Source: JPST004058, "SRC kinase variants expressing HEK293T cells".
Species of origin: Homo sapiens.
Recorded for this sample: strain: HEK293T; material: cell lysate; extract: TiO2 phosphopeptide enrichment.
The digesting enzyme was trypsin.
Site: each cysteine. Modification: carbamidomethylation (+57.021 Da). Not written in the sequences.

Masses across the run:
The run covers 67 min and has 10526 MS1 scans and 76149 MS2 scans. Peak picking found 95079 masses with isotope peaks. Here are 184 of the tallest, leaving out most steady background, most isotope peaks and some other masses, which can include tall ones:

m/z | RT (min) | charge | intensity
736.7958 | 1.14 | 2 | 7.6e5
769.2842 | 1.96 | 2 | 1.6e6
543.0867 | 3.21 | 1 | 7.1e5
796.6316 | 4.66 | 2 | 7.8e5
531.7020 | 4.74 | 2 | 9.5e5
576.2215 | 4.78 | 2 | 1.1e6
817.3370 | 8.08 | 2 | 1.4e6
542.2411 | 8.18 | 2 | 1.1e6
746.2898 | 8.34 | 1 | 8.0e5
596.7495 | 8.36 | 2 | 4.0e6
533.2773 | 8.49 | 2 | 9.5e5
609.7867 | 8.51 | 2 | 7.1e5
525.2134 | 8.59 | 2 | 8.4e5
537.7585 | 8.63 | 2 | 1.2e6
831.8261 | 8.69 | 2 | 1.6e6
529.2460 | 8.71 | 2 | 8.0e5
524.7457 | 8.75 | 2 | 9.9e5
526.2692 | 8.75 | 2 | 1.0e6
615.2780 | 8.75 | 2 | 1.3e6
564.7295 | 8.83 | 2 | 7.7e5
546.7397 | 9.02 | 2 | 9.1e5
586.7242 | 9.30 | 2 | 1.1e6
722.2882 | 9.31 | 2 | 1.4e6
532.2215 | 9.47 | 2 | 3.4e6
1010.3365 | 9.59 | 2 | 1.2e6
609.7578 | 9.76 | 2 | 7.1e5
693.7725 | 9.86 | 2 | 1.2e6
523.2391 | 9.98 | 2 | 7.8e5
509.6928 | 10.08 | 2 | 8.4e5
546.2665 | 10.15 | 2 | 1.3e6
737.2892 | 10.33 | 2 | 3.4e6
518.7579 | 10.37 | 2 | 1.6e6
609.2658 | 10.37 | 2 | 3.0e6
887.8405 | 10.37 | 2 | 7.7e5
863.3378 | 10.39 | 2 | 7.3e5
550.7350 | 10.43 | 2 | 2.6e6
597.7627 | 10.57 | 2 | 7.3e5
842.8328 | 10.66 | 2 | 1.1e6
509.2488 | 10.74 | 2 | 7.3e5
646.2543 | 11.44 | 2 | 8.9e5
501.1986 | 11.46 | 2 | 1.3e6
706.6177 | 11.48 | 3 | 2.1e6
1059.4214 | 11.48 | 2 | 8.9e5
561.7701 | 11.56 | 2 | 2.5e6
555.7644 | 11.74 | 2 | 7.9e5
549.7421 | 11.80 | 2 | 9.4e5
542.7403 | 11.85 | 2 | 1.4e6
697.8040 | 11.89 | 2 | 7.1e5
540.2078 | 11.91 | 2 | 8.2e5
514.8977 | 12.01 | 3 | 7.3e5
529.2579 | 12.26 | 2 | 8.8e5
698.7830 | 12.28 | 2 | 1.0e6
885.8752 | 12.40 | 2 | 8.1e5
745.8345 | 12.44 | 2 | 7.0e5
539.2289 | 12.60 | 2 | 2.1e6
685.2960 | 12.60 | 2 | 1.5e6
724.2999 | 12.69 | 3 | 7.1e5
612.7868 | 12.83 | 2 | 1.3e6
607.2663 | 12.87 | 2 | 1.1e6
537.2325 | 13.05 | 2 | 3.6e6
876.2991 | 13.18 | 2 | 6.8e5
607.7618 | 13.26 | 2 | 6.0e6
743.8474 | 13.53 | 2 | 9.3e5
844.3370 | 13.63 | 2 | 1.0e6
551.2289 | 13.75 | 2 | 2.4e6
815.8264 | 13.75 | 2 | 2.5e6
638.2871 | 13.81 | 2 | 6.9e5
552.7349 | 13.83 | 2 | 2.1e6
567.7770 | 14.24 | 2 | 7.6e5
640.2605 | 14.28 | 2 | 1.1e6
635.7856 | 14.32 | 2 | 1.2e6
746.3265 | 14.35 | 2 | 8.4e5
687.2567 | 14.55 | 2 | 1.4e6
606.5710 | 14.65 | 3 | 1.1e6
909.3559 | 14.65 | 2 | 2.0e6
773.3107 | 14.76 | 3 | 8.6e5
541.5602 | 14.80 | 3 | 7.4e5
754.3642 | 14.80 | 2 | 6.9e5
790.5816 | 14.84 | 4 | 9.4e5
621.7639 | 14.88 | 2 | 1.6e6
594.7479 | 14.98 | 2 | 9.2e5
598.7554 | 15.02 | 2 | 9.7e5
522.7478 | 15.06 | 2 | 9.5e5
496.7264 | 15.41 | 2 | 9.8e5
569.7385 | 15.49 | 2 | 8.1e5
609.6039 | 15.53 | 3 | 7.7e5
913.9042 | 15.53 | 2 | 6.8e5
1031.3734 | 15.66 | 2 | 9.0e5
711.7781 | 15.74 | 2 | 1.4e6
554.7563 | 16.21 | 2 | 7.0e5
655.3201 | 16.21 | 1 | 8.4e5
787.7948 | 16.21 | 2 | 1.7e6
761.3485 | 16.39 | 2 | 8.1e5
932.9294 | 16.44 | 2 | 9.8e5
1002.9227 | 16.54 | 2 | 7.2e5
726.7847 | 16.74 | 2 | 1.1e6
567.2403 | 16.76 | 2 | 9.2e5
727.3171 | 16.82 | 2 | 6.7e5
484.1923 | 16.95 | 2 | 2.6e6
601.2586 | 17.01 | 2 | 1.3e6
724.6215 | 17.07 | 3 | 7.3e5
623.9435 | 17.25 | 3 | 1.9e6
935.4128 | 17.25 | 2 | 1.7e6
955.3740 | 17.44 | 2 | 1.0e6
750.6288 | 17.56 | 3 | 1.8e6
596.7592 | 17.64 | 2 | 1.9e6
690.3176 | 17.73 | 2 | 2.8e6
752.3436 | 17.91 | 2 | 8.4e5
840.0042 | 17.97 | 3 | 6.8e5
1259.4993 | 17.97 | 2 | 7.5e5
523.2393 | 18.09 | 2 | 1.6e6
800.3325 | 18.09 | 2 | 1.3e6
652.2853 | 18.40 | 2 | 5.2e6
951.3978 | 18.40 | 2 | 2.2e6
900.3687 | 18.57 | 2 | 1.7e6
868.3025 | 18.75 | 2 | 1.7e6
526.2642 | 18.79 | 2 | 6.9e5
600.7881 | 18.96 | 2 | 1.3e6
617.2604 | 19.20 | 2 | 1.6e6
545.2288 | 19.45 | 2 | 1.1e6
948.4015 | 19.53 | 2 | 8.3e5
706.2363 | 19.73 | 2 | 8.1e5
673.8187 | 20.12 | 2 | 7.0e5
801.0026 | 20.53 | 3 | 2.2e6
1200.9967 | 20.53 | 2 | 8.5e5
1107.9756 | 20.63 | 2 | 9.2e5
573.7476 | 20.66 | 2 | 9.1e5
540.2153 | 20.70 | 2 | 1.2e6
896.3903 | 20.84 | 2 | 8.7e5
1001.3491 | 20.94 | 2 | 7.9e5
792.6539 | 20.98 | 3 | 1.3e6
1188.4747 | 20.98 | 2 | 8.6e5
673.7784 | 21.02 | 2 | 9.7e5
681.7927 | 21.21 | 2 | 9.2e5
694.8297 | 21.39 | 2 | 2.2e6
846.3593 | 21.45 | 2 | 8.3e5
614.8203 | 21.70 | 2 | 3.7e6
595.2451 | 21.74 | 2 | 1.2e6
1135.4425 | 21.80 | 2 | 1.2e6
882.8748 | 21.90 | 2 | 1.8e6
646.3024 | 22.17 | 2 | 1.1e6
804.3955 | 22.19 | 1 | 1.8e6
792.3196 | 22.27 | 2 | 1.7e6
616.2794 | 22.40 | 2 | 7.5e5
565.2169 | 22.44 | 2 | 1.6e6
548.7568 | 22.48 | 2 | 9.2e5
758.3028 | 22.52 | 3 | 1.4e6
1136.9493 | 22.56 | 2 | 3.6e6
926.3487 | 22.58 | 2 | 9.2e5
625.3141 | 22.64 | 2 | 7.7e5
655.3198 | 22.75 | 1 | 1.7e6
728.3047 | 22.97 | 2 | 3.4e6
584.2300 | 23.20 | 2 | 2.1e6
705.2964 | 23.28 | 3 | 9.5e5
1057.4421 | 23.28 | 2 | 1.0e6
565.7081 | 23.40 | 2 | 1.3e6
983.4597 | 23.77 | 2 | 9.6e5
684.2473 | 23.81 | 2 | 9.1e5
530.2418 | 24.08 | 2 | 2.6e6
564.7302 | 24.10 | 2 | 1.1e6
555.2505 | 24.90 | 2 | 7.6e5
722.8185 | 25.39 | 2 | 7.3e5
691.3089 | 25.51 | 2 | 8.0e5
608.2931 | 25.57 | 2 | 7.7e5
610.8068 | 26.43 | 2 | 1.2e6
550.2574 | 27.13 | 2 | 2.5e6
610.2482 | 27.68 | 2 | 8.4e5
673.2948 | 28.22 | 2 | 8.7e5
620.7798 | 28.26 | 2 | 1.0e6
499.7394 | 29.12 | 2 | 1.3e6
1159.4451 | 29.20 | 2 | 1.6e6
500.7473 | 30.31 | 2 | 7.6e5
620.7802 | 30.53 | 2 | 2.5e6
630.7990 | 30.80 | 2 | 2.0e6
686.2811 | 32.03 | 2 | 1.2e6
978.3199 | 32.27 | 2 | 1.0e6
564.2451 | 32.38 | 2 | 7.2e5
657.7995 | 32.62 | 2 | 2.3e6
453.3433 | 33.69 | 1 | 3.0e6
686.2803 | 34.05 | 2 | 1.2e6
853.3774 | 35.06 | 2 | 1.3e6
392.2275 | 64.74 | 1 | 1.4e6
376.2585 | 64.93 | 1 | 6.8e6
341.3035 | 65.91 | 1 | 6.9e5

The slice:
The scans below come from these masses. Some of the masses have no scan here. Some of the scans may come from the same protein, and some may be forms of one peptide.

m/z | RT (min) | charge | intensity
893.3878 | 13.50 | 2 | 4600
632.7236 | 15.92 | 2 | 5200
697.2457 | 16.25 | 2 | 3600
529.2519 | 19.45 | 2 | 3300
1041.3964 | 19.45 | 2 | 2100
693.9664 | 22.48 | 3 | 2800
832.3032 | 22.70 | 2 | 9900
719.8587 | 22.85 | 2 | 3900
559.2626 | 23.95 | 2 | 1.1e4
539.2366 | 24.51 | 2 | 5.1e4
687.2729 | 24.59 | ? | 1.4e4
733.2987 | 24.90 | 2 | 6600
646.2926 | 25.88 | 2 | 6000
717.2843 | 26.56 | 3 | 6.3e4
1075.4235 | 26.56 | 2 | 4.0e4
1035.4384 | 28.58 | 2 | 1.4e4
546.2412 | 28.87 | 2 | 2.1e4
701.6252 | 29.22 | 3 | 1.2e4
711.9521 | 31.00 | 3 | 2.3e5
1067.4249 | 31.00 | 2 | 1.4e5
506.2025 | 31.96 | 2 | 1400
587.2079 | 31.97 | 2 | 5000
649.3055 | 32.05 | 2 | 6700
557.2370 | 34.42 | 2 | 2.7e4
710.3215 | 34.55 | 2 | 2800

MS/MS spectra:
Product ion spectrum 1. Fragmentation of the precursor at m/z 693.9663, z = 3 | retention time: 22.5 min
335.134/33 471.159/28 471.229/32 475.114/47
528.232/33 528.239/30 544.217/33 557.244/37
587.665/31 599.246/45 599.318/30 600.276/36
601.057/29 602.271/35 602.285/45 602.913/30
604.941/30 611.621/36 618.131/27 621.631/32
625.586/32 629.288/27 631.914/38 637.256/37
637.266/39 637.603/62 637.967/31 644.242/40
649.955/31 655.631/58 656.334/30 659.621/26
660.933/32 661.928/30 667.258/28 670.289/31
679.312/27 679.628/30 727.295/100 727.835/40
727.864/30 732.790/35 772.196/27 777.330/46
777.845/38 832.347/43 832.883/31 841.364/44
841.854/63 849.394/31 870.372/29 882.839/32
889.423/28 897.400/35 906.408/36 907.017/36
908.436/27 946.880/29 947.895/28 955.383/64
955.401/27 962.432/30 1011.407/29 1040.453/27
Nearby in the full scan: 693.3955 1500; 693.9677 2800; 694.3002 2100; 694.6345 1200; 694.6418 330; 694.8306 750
Fragment matches:
- b5, 528.239
- y16+++, 637.266
- y16+++ isotope, 637.603
- y17+++, 670.289
- y12++, 727.295
- y13-H3PO4++, 727.835
- y14-NH3++, 832.347
- y16-H3PO4++, 906.408
- y16-NH3++, 946.880
- y16++, 955.383
- b9, 1040.453
Potential peptides:
#1 AVDNQVY(ph)VATAS(ph)PARDDK, low
#2 AVDNQVY(ph)VAT(ph)ASPARDDK, very low

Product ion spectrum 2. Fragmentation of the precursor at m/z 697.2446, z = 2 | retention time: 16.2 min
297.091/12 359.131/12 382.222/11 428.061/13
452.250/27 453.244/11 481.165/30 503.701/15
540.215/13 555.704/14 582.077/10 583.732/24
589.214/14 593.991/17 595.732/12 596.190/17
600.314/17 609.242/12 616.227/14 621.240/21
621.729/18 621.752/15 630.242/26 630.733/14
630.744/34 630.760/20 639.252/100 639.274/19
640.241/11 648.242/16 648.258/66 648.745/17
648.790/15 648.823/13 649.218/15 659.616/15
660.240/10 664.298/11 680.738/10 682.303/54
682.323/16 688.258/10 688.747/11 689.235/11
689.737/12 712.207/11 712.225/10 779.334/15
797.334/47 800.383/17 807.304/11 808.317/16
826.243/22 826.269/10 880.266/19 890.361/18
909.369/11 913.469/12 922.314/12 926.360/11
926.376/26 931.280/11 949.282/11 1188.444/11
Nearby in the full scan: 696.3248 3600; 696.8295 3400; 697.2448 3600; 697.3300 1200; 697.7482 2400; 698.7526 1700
Fragment matches:
- y4, 452.250
- y10-H2O++, 540.215
- y11-H3PO4++, 583.732
- p-H3PO4++, 648.258
- y6-H2O, 664.298
- y6, 682.303
- y7-H2O, 779.334
- y7, 797.334
- y8, 926.376
Potential peptides:
#1 ES(ph)GNEDDDASFK, fairly high

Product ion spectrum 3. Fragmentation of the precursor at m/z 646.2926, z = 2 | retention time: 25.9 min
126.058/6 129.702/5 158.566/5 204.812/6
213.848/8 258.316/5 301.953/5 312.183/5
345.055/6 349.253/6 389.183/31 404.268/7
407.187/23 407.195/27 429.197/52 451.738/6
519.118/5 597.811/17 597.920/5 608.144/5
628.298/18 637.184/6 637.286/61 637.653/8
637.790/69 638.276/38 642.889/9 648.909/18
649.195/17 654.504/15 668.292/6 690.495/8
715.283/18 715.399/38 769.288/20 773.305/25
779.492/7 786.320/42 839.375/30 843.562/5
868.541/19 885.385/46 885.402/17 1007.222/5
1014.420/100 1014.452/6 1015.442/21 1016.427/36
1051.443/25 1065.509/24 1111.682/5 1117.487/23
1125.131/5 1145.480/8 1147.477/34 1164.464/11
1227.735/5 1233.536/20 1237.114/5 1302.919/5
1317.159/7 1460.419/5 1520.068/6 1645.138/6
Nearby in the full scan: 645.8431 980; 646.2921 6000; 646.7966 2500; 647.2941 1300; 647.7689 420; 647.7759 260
Fragment matches:
- y3-H2O, 389.183
- y3, 407.195
- p-H2O++, 637.286
- p-H2O++ isotope, 637.790
- b5, 715.283
- b6-NH3, 769.288
- b6, 786.320
- b7, 885.385
- b8, 1014.420
- b9, 1145.480
Potential peptides:
#1 RSDLY(ph)AVEMK, fairly high

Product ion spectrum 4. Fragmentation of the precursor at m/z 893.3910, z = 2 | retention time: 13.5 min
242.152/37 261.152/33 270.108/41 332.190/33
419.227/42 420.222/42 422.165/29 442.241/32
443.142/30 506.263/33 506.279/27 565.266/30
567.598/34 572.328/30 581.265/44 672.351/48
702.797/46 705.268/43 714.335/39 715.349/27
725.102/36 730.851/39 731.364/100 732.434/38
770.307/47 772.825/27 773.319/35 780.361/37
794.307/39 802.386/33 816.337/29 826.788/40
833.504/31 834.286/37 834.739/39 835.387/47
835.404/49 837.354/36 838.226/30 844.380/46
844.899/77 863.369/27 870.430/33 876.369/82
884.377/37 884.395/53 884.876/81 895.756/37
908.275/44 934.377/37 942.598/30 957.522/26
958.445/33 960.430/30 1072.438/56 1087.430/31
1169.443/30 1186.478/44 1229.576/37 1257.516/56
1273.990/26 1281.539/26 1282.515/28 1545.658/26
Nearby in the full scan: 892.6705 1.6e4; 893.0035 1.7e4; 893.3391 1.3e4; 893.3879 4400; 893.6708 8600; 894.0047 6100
Fragment matches:
- b2, 242.152
- y3, 261.152
- y4, 332.190
- y5, 419.227
- y6, 506.263
- b7, 714.335
- y8, 731.364
- y16++, 772.825
- y17-H3PO4++, 780.361
- p-H2O++, 884.377
- p-NH3++, 884.876
- y11, 1072.438
- y12-NH3, 1169.443
- y12, 1186.478
- y13, 1257.516
Potential peptides:
#1 QIAESANSSS(ph)PQSSAGGK, medium
#2 QIAESANSS(ph)SPQSSAGGK, very low
#3 QIAESANS(ph)SSPQSSAGGK, very low

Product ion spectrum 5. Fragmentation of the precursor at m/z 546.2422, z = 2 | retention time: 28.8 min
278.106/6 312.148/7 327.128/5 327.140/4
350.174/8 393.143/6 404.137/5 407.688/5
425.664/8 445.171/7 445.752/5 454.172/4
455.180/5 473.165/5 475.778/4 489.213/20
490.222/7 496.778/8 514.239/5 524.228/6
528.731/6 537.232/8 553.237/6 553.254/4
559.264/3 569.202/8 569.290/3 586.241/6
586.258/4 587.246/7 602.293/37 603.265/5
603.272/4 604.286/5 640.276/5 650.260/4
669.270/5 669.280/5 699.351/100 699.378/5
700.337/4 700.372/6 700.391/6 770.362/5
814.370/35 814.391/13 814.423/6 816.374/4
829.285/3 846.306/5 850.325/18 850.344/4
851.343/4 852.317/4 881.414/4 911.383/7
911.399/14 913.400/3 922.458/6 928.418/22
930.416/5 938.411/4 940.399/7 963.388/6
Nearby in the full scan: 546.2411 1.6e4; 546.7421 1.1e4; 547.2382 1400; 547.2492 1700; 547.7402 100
Fragment matches:
- internal NDP, 327.128
- y5++, 350.174
- b3, 393.143
- y6++, 407.688
- internal PIY(ph), 454.172
- b4-NH3, 473.165
- y3, 489.213
- p-H2O++, 537.232
- internal PIY(ph)V, 553.237
- internal DPIY(ph), 569.202
- b5-NH3, 586.258
- y4, 602.293
- b5, 603.272
- y5, 699.351
- y6, 814.370
- b6-NH3, 829.285
- b6, 846.306
- y7-NH3, 911.399
- y7, 928.418
Potential peptides:
#1 YNDPIY(ph)VK, high

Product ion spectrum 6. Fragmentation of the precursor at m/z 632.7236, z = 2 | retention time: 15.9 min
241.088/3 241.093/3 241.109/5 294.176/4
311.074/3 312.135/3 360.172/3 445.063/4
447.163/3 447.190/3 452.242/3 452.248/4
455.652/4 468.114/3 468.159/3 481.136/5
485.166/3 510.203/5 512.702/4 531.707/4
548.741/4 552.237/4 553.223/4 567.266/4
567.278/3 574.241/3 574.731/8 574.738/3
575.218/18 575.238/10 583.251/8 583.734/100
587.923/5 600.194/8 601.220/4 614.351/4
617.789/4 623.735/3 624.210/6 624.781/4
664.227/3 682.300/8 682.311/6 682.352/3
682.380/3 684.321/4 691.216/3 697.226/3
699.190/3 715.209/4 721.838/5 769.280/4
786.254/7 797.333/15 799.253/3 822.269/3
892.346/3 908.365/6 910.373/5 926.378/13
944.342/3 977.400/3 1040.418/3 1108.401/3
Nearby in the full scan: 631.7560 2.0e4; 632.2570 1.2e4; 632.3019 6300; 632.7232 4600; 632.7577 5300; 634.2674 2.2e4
Against scan 2, this peptide measures about 129.04 Da lighter. Recurring here: scan 2's y4, y6, y7 and y8.
Fragment matches:
- b3-H3PO4, 241.093
- y2, 294.176
- a3, 311.074
- y4, 452.248
- b4, 468.114
- b5-H3PO4, 485.166
- y5, 567.278
- p-H3PO4++, 583.734
- b6-H3PO4, 600.194
- p-NH3++, 624.210
- y6, 682.300
- b7-H3PO4, 715.209
- b8-H3PO4, 786.254
- y7, 797.333
- y8-H2O, 908.365
- y8, 926.378
- y9, 1040.418
Potential peptides:
#1 S(ph)GNEDDDASFK, high

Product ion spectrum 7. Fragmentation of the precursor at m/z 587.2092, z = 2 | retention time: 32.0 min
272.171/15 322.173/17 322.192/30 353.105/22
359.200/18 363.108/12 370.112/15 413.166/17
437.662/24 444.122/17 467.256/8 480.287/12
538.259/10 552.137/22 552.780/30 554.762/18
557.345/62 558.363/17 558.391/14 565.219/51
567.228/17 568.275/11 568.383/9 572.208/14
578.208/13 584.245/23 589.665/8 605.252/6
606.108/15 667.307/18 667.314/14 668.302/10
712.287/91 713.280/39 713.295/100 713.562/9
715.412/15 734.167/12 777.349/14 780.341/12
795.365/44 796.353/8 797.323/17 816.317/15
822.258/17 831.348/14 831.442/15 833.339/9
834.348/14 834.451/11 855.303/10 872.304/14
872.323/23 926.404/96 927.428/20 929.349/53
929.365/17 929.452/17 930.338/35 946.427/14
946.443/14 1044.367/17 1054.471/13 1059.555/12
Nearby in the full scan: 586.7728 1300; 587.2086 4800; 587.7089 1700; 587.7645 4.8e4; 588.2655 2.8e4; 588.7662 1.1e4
Fragment matches:
- y2, 322.192
- b4-H2O, 444.122
- y3, 565.219
- p-H2O++, 578.208
- y4, 712.287
- y5-NH3, 855.303
- y5, 872.323
- y6, 929.349
- y7, 1044.367
Potential peptides:
#1 EDGCFY(ph)FR, high

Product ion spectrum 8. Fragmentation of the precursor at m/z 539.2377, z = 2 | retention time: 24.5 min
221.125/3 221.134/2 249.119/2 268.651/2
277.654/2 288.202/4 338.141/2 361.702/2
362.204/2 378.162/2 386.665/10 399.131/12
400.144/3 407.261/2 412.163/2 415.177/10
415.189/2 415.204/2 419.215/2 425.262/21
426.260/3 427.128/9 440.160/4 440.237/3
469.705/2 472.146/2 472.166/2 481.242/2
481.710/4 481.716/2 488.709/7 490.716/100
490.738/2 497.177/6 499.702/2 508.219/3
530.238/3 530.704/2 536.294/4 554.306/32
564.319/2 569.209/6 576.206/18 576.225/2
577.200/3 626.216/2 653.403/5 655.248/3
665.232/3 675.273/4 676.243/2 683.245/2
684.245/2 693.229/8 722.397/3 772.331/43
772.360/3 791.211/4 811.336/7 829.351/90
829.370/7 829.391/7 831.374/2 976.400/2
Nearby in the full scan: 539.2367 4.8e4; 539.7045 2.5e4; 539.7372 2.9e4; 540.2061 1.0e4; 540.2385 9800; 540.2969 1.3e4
Fragment matches:
- a2, 221.125
- b2, 249.119
- y5++, 338.141
- y6++, 386.665
- y7++, 415.177
- internal PVY(ph), 440.160
- internal VY(ph)E, 472.146
- y8++, 488.709
- internal GPVY(ph), 497.177
- p-H2O++, 530.238
- y4, 576.206
- internal PVY(ph)EG, 626.216
- y5, 675.273
- y6, 772.331
- y7-H2O, 811.336
- y7, 829.351
- y8, 976.400
Potential peptides:
#1 TFGPVY(ph)EGK, high

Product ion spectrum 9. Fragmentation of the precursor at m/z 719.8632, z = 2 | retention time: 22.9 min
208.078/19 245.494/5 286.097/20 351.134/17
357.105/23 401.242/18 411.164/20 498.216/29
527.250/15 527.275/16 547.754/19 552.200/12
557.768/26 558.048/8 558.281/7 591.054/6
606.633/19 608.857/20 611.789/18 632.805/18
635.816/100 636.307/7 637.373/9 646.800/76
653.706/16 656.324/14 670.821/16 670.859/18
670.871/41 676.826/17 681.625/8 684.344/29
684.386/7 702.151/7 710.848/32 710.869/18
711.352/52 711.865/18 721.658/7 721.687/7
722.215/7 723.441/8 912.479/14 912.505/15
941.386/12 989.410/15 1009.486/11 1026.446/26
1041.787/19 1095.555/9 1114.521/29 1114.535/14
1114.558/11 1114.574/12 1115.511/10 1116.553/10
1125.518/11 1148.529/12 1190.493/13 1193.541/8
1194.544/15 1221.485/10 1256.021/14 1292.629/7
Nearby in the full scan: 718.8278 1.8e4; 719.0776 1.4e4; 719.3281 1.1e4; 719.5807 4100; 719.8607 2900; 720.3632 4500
Fragment matches: no assignments
Potential peptides: no reliable match

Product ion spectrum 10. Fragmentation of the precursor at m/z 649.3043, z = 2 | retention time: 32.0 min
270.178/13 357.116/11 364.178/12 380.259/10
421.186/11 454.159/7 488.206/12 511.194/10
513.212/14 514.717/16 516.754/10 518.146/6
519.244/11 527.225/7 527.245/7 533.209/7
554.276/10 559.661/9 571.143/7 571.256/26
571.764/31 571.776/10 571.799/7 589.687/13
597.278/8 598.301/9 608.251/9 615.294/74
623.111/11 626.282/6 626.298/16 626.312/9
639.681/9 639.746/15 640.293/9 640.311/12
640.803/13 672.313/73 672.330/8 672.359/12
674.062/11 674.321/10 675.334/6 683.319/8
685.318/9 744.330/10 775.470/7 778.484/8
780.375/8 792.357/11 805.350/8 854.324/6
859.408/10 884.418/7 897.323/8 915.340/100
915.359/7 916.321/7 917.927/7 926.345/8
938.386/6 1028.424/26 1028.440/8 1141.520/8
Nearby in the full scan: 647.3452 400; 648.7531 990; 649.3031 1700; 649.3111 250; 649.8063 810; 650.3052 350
Fragment matches:
- b3, 270.178
- y4, 421.186
- internal LY(ph)GP, 511.194
- y9++, 514.717
- internal LLY(ph)G, 527.225
- y10++, 571.256
- a5, 598.301
- y6, 615.294
- b5, 626.298
- p-H2O++, 640.293
- p-NH3++, 640.803
- y7, 672.313
- b6, 683.319
- b7, 780.375
- b8-H2O, 859.408
- y8, 915.340
- y9, 1028.424
- y10, 1141.520
Potential peptides:
#1 GVLLY(ph)GPPGCGK, high

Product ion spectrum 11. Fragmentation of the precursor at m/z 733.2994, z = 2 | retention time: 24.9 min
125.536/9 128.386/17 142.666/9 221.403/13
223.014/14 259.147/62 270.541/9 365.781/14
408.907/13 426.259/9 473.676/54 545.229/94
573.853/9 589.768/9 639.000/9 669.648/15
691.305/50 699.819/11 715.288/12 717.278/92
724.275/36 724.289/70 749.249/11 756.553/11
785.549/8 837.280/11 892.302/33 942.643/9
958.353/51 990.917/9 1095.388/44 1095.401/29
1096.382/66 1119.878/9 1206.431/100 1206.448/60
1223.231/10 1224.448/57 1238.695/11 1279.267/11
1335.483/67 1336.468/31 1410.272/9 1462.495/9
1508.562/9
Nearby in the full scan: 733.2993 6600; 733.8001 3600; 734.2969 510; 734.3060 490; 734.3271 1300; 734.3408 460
Fragment matches:
- p-H2O++, 724.289
- b7, 958.353
- y8, 1095.401
- y9-H2O, 1206.431
- y9, 1224.448
- y10-NH3, 1335.483
Potential peptides:
#1 LQEDTQY(ph)MAMR, fairly high

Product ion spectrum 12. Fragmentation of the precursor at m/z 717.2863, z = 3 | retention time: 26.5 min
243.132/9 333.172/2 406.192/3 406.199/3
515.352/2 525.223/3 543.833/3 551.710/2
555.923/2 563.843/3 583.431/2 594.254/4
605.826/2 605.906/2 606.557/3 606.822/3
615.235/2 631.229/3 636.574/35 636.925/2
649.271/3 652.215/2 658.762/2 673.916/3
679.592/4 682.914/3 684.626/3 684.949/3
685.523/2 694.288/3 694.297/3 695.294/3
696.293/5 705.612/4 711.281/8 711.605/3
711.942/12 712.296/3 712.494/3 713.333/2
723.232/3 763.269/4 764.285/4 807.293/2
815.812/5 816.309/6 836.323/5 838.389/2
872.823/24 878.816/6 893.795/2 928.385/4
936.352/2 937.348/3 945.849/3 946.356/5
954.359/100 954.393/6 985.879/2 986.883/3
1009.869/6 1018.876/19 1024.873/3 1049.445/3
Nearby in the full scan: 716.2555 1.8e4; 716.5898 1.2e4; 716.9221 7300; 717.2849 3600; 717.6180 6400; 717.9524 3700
Fragment matches:
- b2, 243.132
- y3, 333.172
- b3, 406.199
- y8++, 525.223
- y14+++, 636.574
- p-H3PO4+++, 684.626
- y11++, 694.288
- p-H2O+++, 711.281
- p-NH3+++, 711.605
- b5, 763.269
- y12-NH3++, 807.293
- y12++, 815.812
- y12++ isotope, 816.309
- y6, 836.323
- y13++, 872.823
- b14-NH3++, 936.352
- y14-NH3++, 945.849
- y14-NH3++ isotope, 946.356
- y14++, 954.359
- y15-CH4SO++, 986.883
- y15-H2O++, 1009.869
- y15++, 1018.876
- y8, 1049.445
Potential peptides:
#1 LEYNY(ph)NSHNVY(ph)IM(ox)ADK, high

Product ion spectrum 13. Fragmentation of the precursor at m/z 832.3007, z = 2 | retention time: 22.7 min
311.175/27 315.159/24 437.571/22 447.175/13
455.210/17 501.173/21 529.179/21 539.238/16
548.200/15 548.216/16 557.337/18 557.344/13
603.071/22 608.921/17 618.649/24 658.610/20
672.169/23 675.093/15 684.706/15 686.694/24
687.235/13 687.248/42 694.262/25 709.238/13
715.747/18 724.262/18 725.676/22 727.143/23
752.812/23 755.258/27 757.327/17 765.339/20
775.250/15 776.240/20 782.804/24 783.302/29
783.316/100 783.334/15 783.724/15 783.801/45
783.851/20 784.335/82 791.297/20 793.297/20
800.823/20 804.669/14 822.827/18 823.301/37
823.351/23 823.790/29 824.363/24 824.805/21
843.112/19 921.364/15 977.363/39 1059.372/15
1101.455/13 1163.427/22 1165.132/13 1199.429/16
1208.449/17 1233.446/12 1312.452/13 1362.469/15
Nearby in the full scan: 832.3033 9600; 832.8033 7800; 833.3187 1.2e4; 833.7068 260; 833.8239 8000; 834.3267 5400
Fragment matches:
- b4, 501.173
- y4, 548.216
- b6, 687.235
- p-H3PO4++, 783.316
- y7, 791.297
- p-H2O++, 823.301
- p-NH3++, 823.790
- y9, 977.363
- y11, 1163.427
- b12-H2O, 1199.429
- y12-NH3, 1233.446
Potential peptides:
#1 FS(ph)VSGEGEGDATY(ph)GK, low
#2 FSVS(ph)GEGEGDATY(ph)GK, very low

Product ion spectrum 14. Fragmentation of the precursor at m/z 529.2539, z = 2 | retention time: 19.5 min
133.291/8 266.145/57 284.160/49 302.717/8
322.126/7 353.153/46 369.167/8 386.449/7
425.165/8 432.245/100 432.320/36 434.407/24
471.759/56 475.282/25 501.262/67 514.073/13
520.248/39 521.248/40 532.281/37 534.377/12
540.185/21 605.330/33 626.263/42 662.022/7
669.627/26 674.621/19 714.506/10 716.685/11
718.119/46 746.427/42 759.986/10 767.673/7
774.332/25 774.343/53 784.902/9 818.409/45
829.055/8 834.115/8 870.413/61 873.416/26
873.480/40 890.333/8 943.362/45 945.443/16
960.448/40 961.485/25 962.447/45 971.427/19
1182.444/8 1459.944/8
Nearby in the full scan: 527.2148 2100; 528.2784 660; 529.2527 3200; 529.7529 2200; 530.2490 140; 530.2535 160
Fragment matches:
- b3-H2O, 266.145
- b3, 284.160
- y4, 432.245
- p-H2O++, 520.248
- b5, 626.263
- y6, 774.343
- y7, 873.416
- y8, 960.448
Potential peptides:
#1 PSVVY(ph)PSTK, high

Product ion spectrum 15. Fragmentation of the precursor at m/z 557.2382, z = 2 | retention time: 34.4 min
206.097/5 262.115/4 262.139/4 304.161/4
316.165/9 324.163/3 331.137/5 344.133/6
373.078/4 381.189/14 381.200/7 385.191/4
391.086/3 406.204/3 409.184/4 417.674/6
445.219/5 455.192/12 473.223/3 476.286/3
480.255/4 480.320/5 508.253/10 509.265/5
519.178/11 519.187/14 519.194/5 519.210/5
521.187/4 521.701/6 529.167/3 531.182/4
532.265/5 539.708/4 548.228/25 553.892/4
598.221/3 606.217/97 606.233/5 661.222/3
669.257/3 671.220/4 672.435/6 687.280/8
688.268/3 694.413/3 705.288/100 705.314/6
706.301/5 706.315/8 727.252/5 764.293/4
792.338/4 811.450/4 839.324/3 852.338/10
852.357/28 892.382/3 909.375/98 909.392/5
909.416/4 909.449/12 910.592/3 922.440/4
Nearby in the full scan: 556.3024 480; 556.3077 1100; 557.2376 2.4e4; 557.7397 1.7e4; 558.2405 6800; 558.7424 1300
Fragment matches:
- b3, 262.115
- internal Y(ph)E, 373.078
- a4, 381.189
- b4, 409.184
- y6-H2O++, 417.674
- y7++, 455.192
- b5, 508.253
- y3, 519.187
- p-H2O++, 548.228
- y4, 606.217
- y5-H2O, 687.280
- y5-NH3, 688.268
- y5, 705.288
- y6, 852.357
- y7, 909.375
Potential peptides:
#1 GFGFVSY(ph)EK, high

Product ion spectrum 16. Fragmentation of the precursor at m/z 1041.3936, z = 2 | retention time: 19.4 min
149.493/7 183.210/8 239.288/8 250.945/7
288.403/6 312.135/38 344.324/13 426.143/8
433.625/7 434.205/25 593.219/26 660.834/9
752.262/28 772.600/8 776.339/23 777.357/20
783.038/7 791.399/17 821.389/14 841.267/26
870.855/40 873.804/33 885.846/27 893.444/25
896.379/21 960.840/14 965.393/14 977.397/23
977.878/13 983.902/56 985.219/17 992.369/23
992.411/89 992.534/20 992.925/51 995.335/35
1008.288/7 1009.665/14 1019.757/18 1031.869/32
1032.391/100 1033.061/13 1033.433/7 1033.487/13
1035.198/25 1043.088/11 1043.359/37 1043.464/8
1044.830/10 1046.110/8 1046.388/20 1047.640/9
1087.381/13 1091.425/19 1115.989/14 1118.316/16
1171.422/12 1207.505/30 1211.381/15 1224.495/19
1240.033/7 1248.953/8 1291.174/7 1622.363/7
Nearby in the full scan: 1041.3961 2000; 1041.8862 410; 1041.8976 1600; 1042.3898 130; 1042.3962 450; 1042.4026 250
Fragment matches:
- b3, 312.135
- y4, 434.205
- y16++, 885.846
- y9-H2O, 977.397
- p-H3PO4++, 992.411
- p-H2O++, 1032.391
- b10, 1087.381
- y11, 1207.505
Potential peptides:
#1 SHSPS(ph)SPDPDTPS(ph)PVGDSR, very low
#2 SHSPS(ph)SPDPDT(ph)PSPVGDSR, very low
#3 SHSPSS(ph)PDPDTPS(ph)PVGDSR, very low
#4 SHSPSS(ph)PDPDT(ph)PSPVGDSR, very low

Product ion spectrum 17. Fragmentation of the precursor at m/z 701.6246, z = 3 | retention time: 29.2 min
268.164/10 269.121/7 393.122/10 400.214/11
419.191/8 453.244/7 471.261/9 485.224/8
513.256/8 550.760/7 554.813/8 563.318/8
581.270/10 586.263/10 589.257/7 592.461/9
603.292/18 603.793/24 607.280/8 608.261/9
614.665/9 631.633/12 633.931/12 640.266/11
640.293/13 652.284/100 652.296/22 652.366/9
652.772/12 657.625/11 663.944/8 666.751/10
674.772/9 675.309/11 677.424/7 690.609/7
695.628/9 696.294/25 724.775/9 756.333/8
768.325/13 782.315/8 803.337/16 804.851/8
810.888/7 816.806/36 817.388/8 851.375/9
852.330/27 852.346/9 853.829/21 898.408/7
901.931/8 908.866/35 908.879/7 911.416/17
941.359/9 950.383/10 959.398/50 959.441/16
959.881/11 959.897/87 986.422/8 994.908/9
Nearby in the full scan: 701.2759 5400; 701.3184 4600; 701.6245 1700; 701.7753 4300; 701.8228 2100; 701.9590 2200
Fragment matches:
- b3-H2O, 269.121
- b4, 400.214
- b5-H2O, 453.244
- b5, 471.261
- y12-H3PO4++, 674.772
- p-H2O+++, 695.628
- y14-H3PO4++, 803.337
- y13++, 816.806
- y14++, 852.330
- y15++, 908.866
- y16-H2O++, 950.383
- y16++, 959.398
- y16++ isotope, 959.897
- y17++, 994.908
Potential peptides:
#1 NATLAWDSSHSS(ph)IQNS(ph)PK, low
#2 NATLAWDSSHS(ph)SIQNS(ph)PK, very low
#3 NATLAWDSS(ph)HSSIQNS(ph)PK, very low
#4 NATLAWDSSHS(ph)S(ph)IQNSPK, very low

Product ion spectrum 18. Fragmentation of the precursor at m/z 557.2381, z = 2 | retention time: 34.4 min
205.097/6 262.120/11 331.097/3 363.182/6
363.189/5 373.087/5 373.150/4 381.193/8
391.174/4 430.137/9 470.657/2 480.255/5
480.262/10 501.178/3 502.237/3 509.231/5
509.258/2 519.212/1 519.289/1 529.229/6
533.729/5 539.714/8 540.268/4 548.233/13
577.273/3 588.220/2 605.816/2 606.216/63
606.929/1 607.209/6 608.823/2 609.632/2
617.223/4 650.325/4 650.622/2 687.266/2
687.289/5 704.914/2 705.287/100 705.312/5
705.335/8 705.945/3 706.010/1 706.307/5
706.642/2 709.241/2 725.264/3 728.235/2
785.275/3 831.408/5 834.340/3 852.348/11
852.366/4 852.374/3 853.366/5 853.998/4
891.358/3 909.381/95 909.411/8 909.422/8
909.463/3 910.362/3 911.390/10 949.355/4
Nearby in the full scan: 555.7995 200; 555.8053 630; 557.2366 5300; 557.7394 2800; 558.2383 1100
The same precursor as scan 15 and at about the same time. Recurring here: that scan's b3, y4, y5, y6 and y7.
Fragment matches:
- b2, 205.097
- b3, 262.120
- b4-H2O, 391.174
- internal VSY(ph), 430.137
- y3-H2O, 501.178
- p-H2O++, 548.233
- b6-H2O, 577.273
- y4, 606.216
- y5-H2O, 687.266
- y5, 705.287
- y6-H2O, 834.340
- y6, 852.348
- y7-H2O, 891.358
- y7, 909.381
- b8-H2O, 949.355
Potential peptides:
#1 GFGFVSY(ph)EK, high

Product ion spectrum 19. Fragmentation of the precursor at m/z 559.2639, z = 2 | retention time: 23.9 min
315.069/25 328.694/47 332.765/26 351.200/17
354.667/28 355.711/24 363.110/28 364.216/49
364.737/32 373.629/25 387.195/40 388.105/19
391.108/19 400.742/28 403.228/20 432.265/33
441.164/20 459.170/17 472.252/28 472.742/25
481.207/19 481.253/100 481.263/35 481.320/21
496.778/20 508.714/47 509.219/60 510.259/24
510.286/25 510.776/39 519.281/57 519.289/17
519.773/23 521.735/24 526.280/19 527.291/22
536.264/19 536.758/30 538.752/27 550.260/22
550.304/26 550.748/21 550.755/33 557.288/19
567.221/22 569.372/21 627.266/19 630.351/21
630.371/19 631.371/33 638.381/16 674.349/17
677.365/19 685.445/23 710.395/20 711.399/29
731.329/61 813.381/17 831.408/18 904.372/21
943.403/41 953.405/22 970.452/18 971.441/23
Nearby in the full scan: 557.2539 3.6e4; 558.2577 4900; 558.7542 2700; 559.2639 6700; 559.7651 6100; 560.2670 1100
Fragment matches:
- y5++, 328.694
- a2, 363.110
- y6++, 364.216
- y3, 387.195
- b2, 391.108
- y4-NH3, 526.280
- p-H2O++, 550.260
- p-NH3++, 550.748
- y5-H2O, 638.381
- y6-NH3, 710.395
- b5, 731.329
- b7, 943.403
- y7, 970.452
Potential peptides:
#1 FY(ph)ALRPDR, high

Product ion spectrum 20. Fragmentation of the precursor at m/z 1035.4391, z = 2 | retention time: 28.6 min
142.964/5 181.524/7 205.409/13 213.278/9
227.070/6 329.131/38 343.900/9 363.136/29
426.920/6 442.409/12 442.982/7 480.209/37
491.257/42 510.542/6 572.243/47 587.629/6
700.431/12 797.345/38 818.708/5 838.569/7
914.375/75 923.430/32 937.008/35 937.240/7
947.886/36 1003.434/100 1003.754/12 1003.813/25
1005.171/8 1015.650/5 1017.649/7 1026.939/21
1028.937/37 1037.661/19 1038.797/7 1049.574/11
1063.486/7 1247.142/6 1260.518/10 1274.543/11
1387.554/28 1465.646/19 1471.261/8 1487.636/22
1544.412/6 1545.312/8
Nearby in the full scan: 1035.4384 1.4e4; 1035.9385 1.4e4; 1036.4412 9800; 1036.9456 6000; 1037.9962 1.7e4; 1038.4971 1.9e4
Fragment matches:
- y4, 480.209
- b6, 797.345
- y14++, 914.375
- b8-H3PO4, 1003.434
- p-NH3++, 1026.939
- y11, 1387.554
Potential peptides:
#1 LEYNYNS(ph)HNVYIM(ox)ADK, low
#2 LEYNYNSHNVY(ph)IM(ox)ADK, very low

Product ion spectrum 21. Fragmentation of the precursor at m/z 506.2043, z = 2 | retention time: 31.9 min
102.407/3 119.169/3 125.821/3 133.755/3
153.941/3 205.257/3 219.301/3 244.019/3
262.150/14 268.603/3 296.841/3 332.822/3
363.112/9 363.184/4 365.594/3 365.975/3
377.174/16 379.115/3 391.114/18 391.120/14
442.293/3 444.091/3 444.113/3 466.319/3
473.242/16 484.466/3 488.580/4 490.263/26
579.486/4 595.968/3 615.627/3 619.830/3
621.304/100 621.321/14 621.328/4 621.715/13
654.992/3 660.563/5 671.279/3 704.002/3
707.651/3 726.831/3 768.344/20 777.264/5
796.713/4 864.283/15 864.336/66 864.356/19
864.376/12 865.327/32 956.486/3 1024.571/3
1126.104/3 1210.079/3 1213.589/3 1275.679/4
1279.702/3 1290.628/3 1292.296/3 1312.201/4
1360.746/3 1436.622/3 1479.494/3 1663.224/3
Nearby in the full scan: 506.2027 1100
Fragment matches:
- y2, 262.150
- a2, 363.112
- y3, 377.174
- y4-NH3, 473.242
- y4, 490.263
- y5, 621.304
- y6, 864.336
Potential peptides:
#1 FY(ph)MLDSR, high

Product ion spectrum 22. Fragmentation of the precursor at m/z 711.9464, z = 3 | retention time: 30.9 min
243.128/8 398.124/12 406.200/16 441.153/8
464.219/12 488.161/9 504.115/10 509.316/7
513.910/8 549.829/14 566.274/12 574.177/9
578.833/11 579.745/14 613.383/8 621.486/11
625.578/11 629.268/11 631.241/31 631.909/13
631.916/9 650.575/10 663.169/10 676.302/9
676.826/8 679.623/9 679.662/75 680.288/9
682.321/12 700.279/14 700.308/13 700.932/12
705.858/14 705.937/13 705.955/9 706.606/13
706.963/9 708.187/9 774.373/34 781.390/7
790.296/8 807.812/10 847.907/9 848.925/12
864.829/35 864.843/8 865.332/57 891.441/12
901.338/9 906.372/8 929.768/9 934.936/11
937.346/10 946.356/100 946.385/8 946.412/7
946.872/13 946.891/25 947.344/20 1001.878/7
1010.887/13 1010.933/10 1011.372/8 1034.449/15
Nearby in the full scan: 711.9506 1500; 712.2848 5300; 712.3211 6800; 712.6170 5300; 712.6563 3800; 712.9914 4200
Compared with scan 12, this peptide measures about 16.02 Da lighter. The peaks in common include that scan's b3. Shifted by that mass, divided by the ion's charge: that scan's y12++ to 807.812, y13++ to 864.829, y14++ to 946.356, y14+++ to 631.241, y15++ to 1010.887.
Fragment matches:
- b3, 406.200
- y4, 464.219
- internal Y(ph)IM, 488.161
- y10++, 629.268
- y14+++, 631.241
- p-H2O+++, 705.955
- y12++, 807.812
- y13++, 864.829
- y13++ isotope, 865.332
- b13++, 901.338
- y14-H2O++, 937.346
- y14++, 946.356
- y15-H2O++, 1001.878
- y15++, 1010.887
Potential peptides:
#1 LEYNY(ph)NSHNVY(ph)IMADK, fairly high

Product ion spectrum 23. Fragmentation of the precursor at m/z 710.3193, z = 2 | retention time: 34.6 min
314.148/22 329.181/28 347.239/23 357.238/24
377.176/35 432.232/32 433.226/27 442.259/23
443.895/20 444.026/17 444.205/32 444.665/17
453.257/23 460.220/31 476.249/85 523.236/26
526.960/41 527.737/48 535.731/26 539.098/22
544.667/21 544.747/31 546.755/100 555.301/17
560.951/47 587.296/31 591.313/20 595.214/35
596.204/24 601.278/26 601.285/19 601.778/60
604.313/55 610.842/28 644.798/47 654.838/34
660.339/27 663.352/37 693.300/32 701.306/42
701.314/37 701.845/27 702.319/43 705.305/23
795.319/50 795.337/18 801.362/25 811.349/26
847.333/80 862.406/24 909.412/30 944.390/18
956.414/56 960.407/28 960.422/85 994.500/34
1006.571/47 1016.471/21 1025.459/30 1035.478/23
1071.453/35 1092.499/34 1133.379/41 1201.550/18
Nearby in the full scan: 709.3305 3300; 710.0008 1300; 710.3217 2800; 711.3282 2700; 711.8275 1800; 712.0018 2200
Fragment matches:
- b3-H2O, 314.148
- internal SLQ, 329.181
- y3, 377.176
- b4, 460.220
- y4, 476.249
- y8-H2O++, 535.731
- y8++, 544.747
- b5-H2O, 555.301
- y9++, 601.285
- y5, 604.313
- y10++, 644.798
- p-H2O++, 701.314
- y6, 847.333
- b7, 944.390
- y7, 960.422
- b8-H2O, 1025.459
- y8-NH3, 1071.453
- y9, 1201.550
Potential peptides:
#1 MSLQLY(ph)QVDSR, high

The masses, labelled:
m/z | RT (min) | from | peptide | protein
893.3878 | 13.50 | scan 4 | QIAESANSSS(ph)PQSSAGGK (site uncertain) | HELZ
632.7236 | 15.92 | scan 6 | S(ph)GNEDDDASFK | EIF5B
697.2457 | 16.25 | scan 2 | ES(ph)GNEDDDASFK | EIF5B
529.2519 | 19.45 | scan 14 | PSVVY(ph)PSTK | HELZ
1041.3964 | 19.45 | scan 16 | SHSPS(ph)SPDPDTPS(ph)PVGDSR (only a guess) | STIM1, if the peptide is right
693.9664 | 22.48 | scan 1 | AVDNQVY(ph)VATAS(ph)PARDDK (uncertain) | NIT2, if the peptide is right
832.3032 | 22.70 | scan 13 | FS(ph)VSGEGEGDATY(ph)GK (site uncertain) | GFP
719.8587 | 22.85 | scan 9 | unassigned | -
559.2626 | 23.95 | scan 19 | FY(ph)ALRPDR | NMRAL1
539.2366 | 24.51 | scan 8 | TFGPVY(ph)EGK | DDX50
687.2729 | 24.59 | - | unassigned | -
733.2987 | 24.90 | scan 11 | LQEDTQY(ph)MAMR | RFX2
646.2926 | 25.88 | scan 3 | RSDLY(ph)AVEMK | NIT2
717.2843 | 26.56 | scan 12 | LEYNY(ph)NSHNVY(ph)IM(ox)ADK | GFP
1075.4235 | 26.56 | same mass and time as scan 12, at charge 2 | LEYNY(ph)NSHNVY(ph)IM(ox)ADK | GFP
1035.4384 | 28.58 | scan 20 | LEYNYNS(ph)HNVYIM(ox)ADK (site uncertain) | GFP
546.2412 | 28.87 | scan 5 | YNDPIY(ph)VK | AP2B1 (or a close relative)
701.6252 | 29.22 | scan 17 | NATLAWDSSHSS(ph)IQNS(ph)PK (only a guess) | ABCC5, if the peptide is right
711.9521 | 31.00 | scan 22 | LEYNY(ph)NSHNVY(ph)IMADK | GFP
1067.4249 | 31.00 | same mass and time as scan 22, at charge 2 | LEYNY(ph)NSHNVY(ph)IMADK | GFP
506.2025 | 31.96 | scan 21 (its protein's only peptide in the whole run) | FY(ph)MLDSR | KLHDC2 (rests on one peptide)
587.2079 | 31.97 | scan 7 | EDGCFY(ph)FR | SMCHD1
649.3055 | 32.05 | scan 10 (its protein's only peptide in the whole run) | GVLLY(ph)GPPGCGK | ATAD1 (rests on one peptide)
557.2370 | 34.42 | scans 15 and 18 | GFGFVSY(ph)EK | PABPC4
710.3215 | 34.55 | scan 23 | MSLQLY(ph)QVDSR | PRKAA1

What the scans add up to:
- Scans 2 and 6: 2 peptides of Eukaryotic translation initiation factor 5B (EIF5B, O60841). These scans cover residues 213-224 of its 1220 residues.
- Scans 4 and 14: 2 peptides of Probable helicase with zinc finger domain (HELZ, P42694). These scans cover residues 1322-1330 and 1874-1891 of its 1942 residues.
- Scans 12, 13, 20 and 22: 2 peptides of Green fluorescent protein (GFP, P42212, Aequorea victoria). These scans cover residues 27-41 and 141-156 of its 238 residues.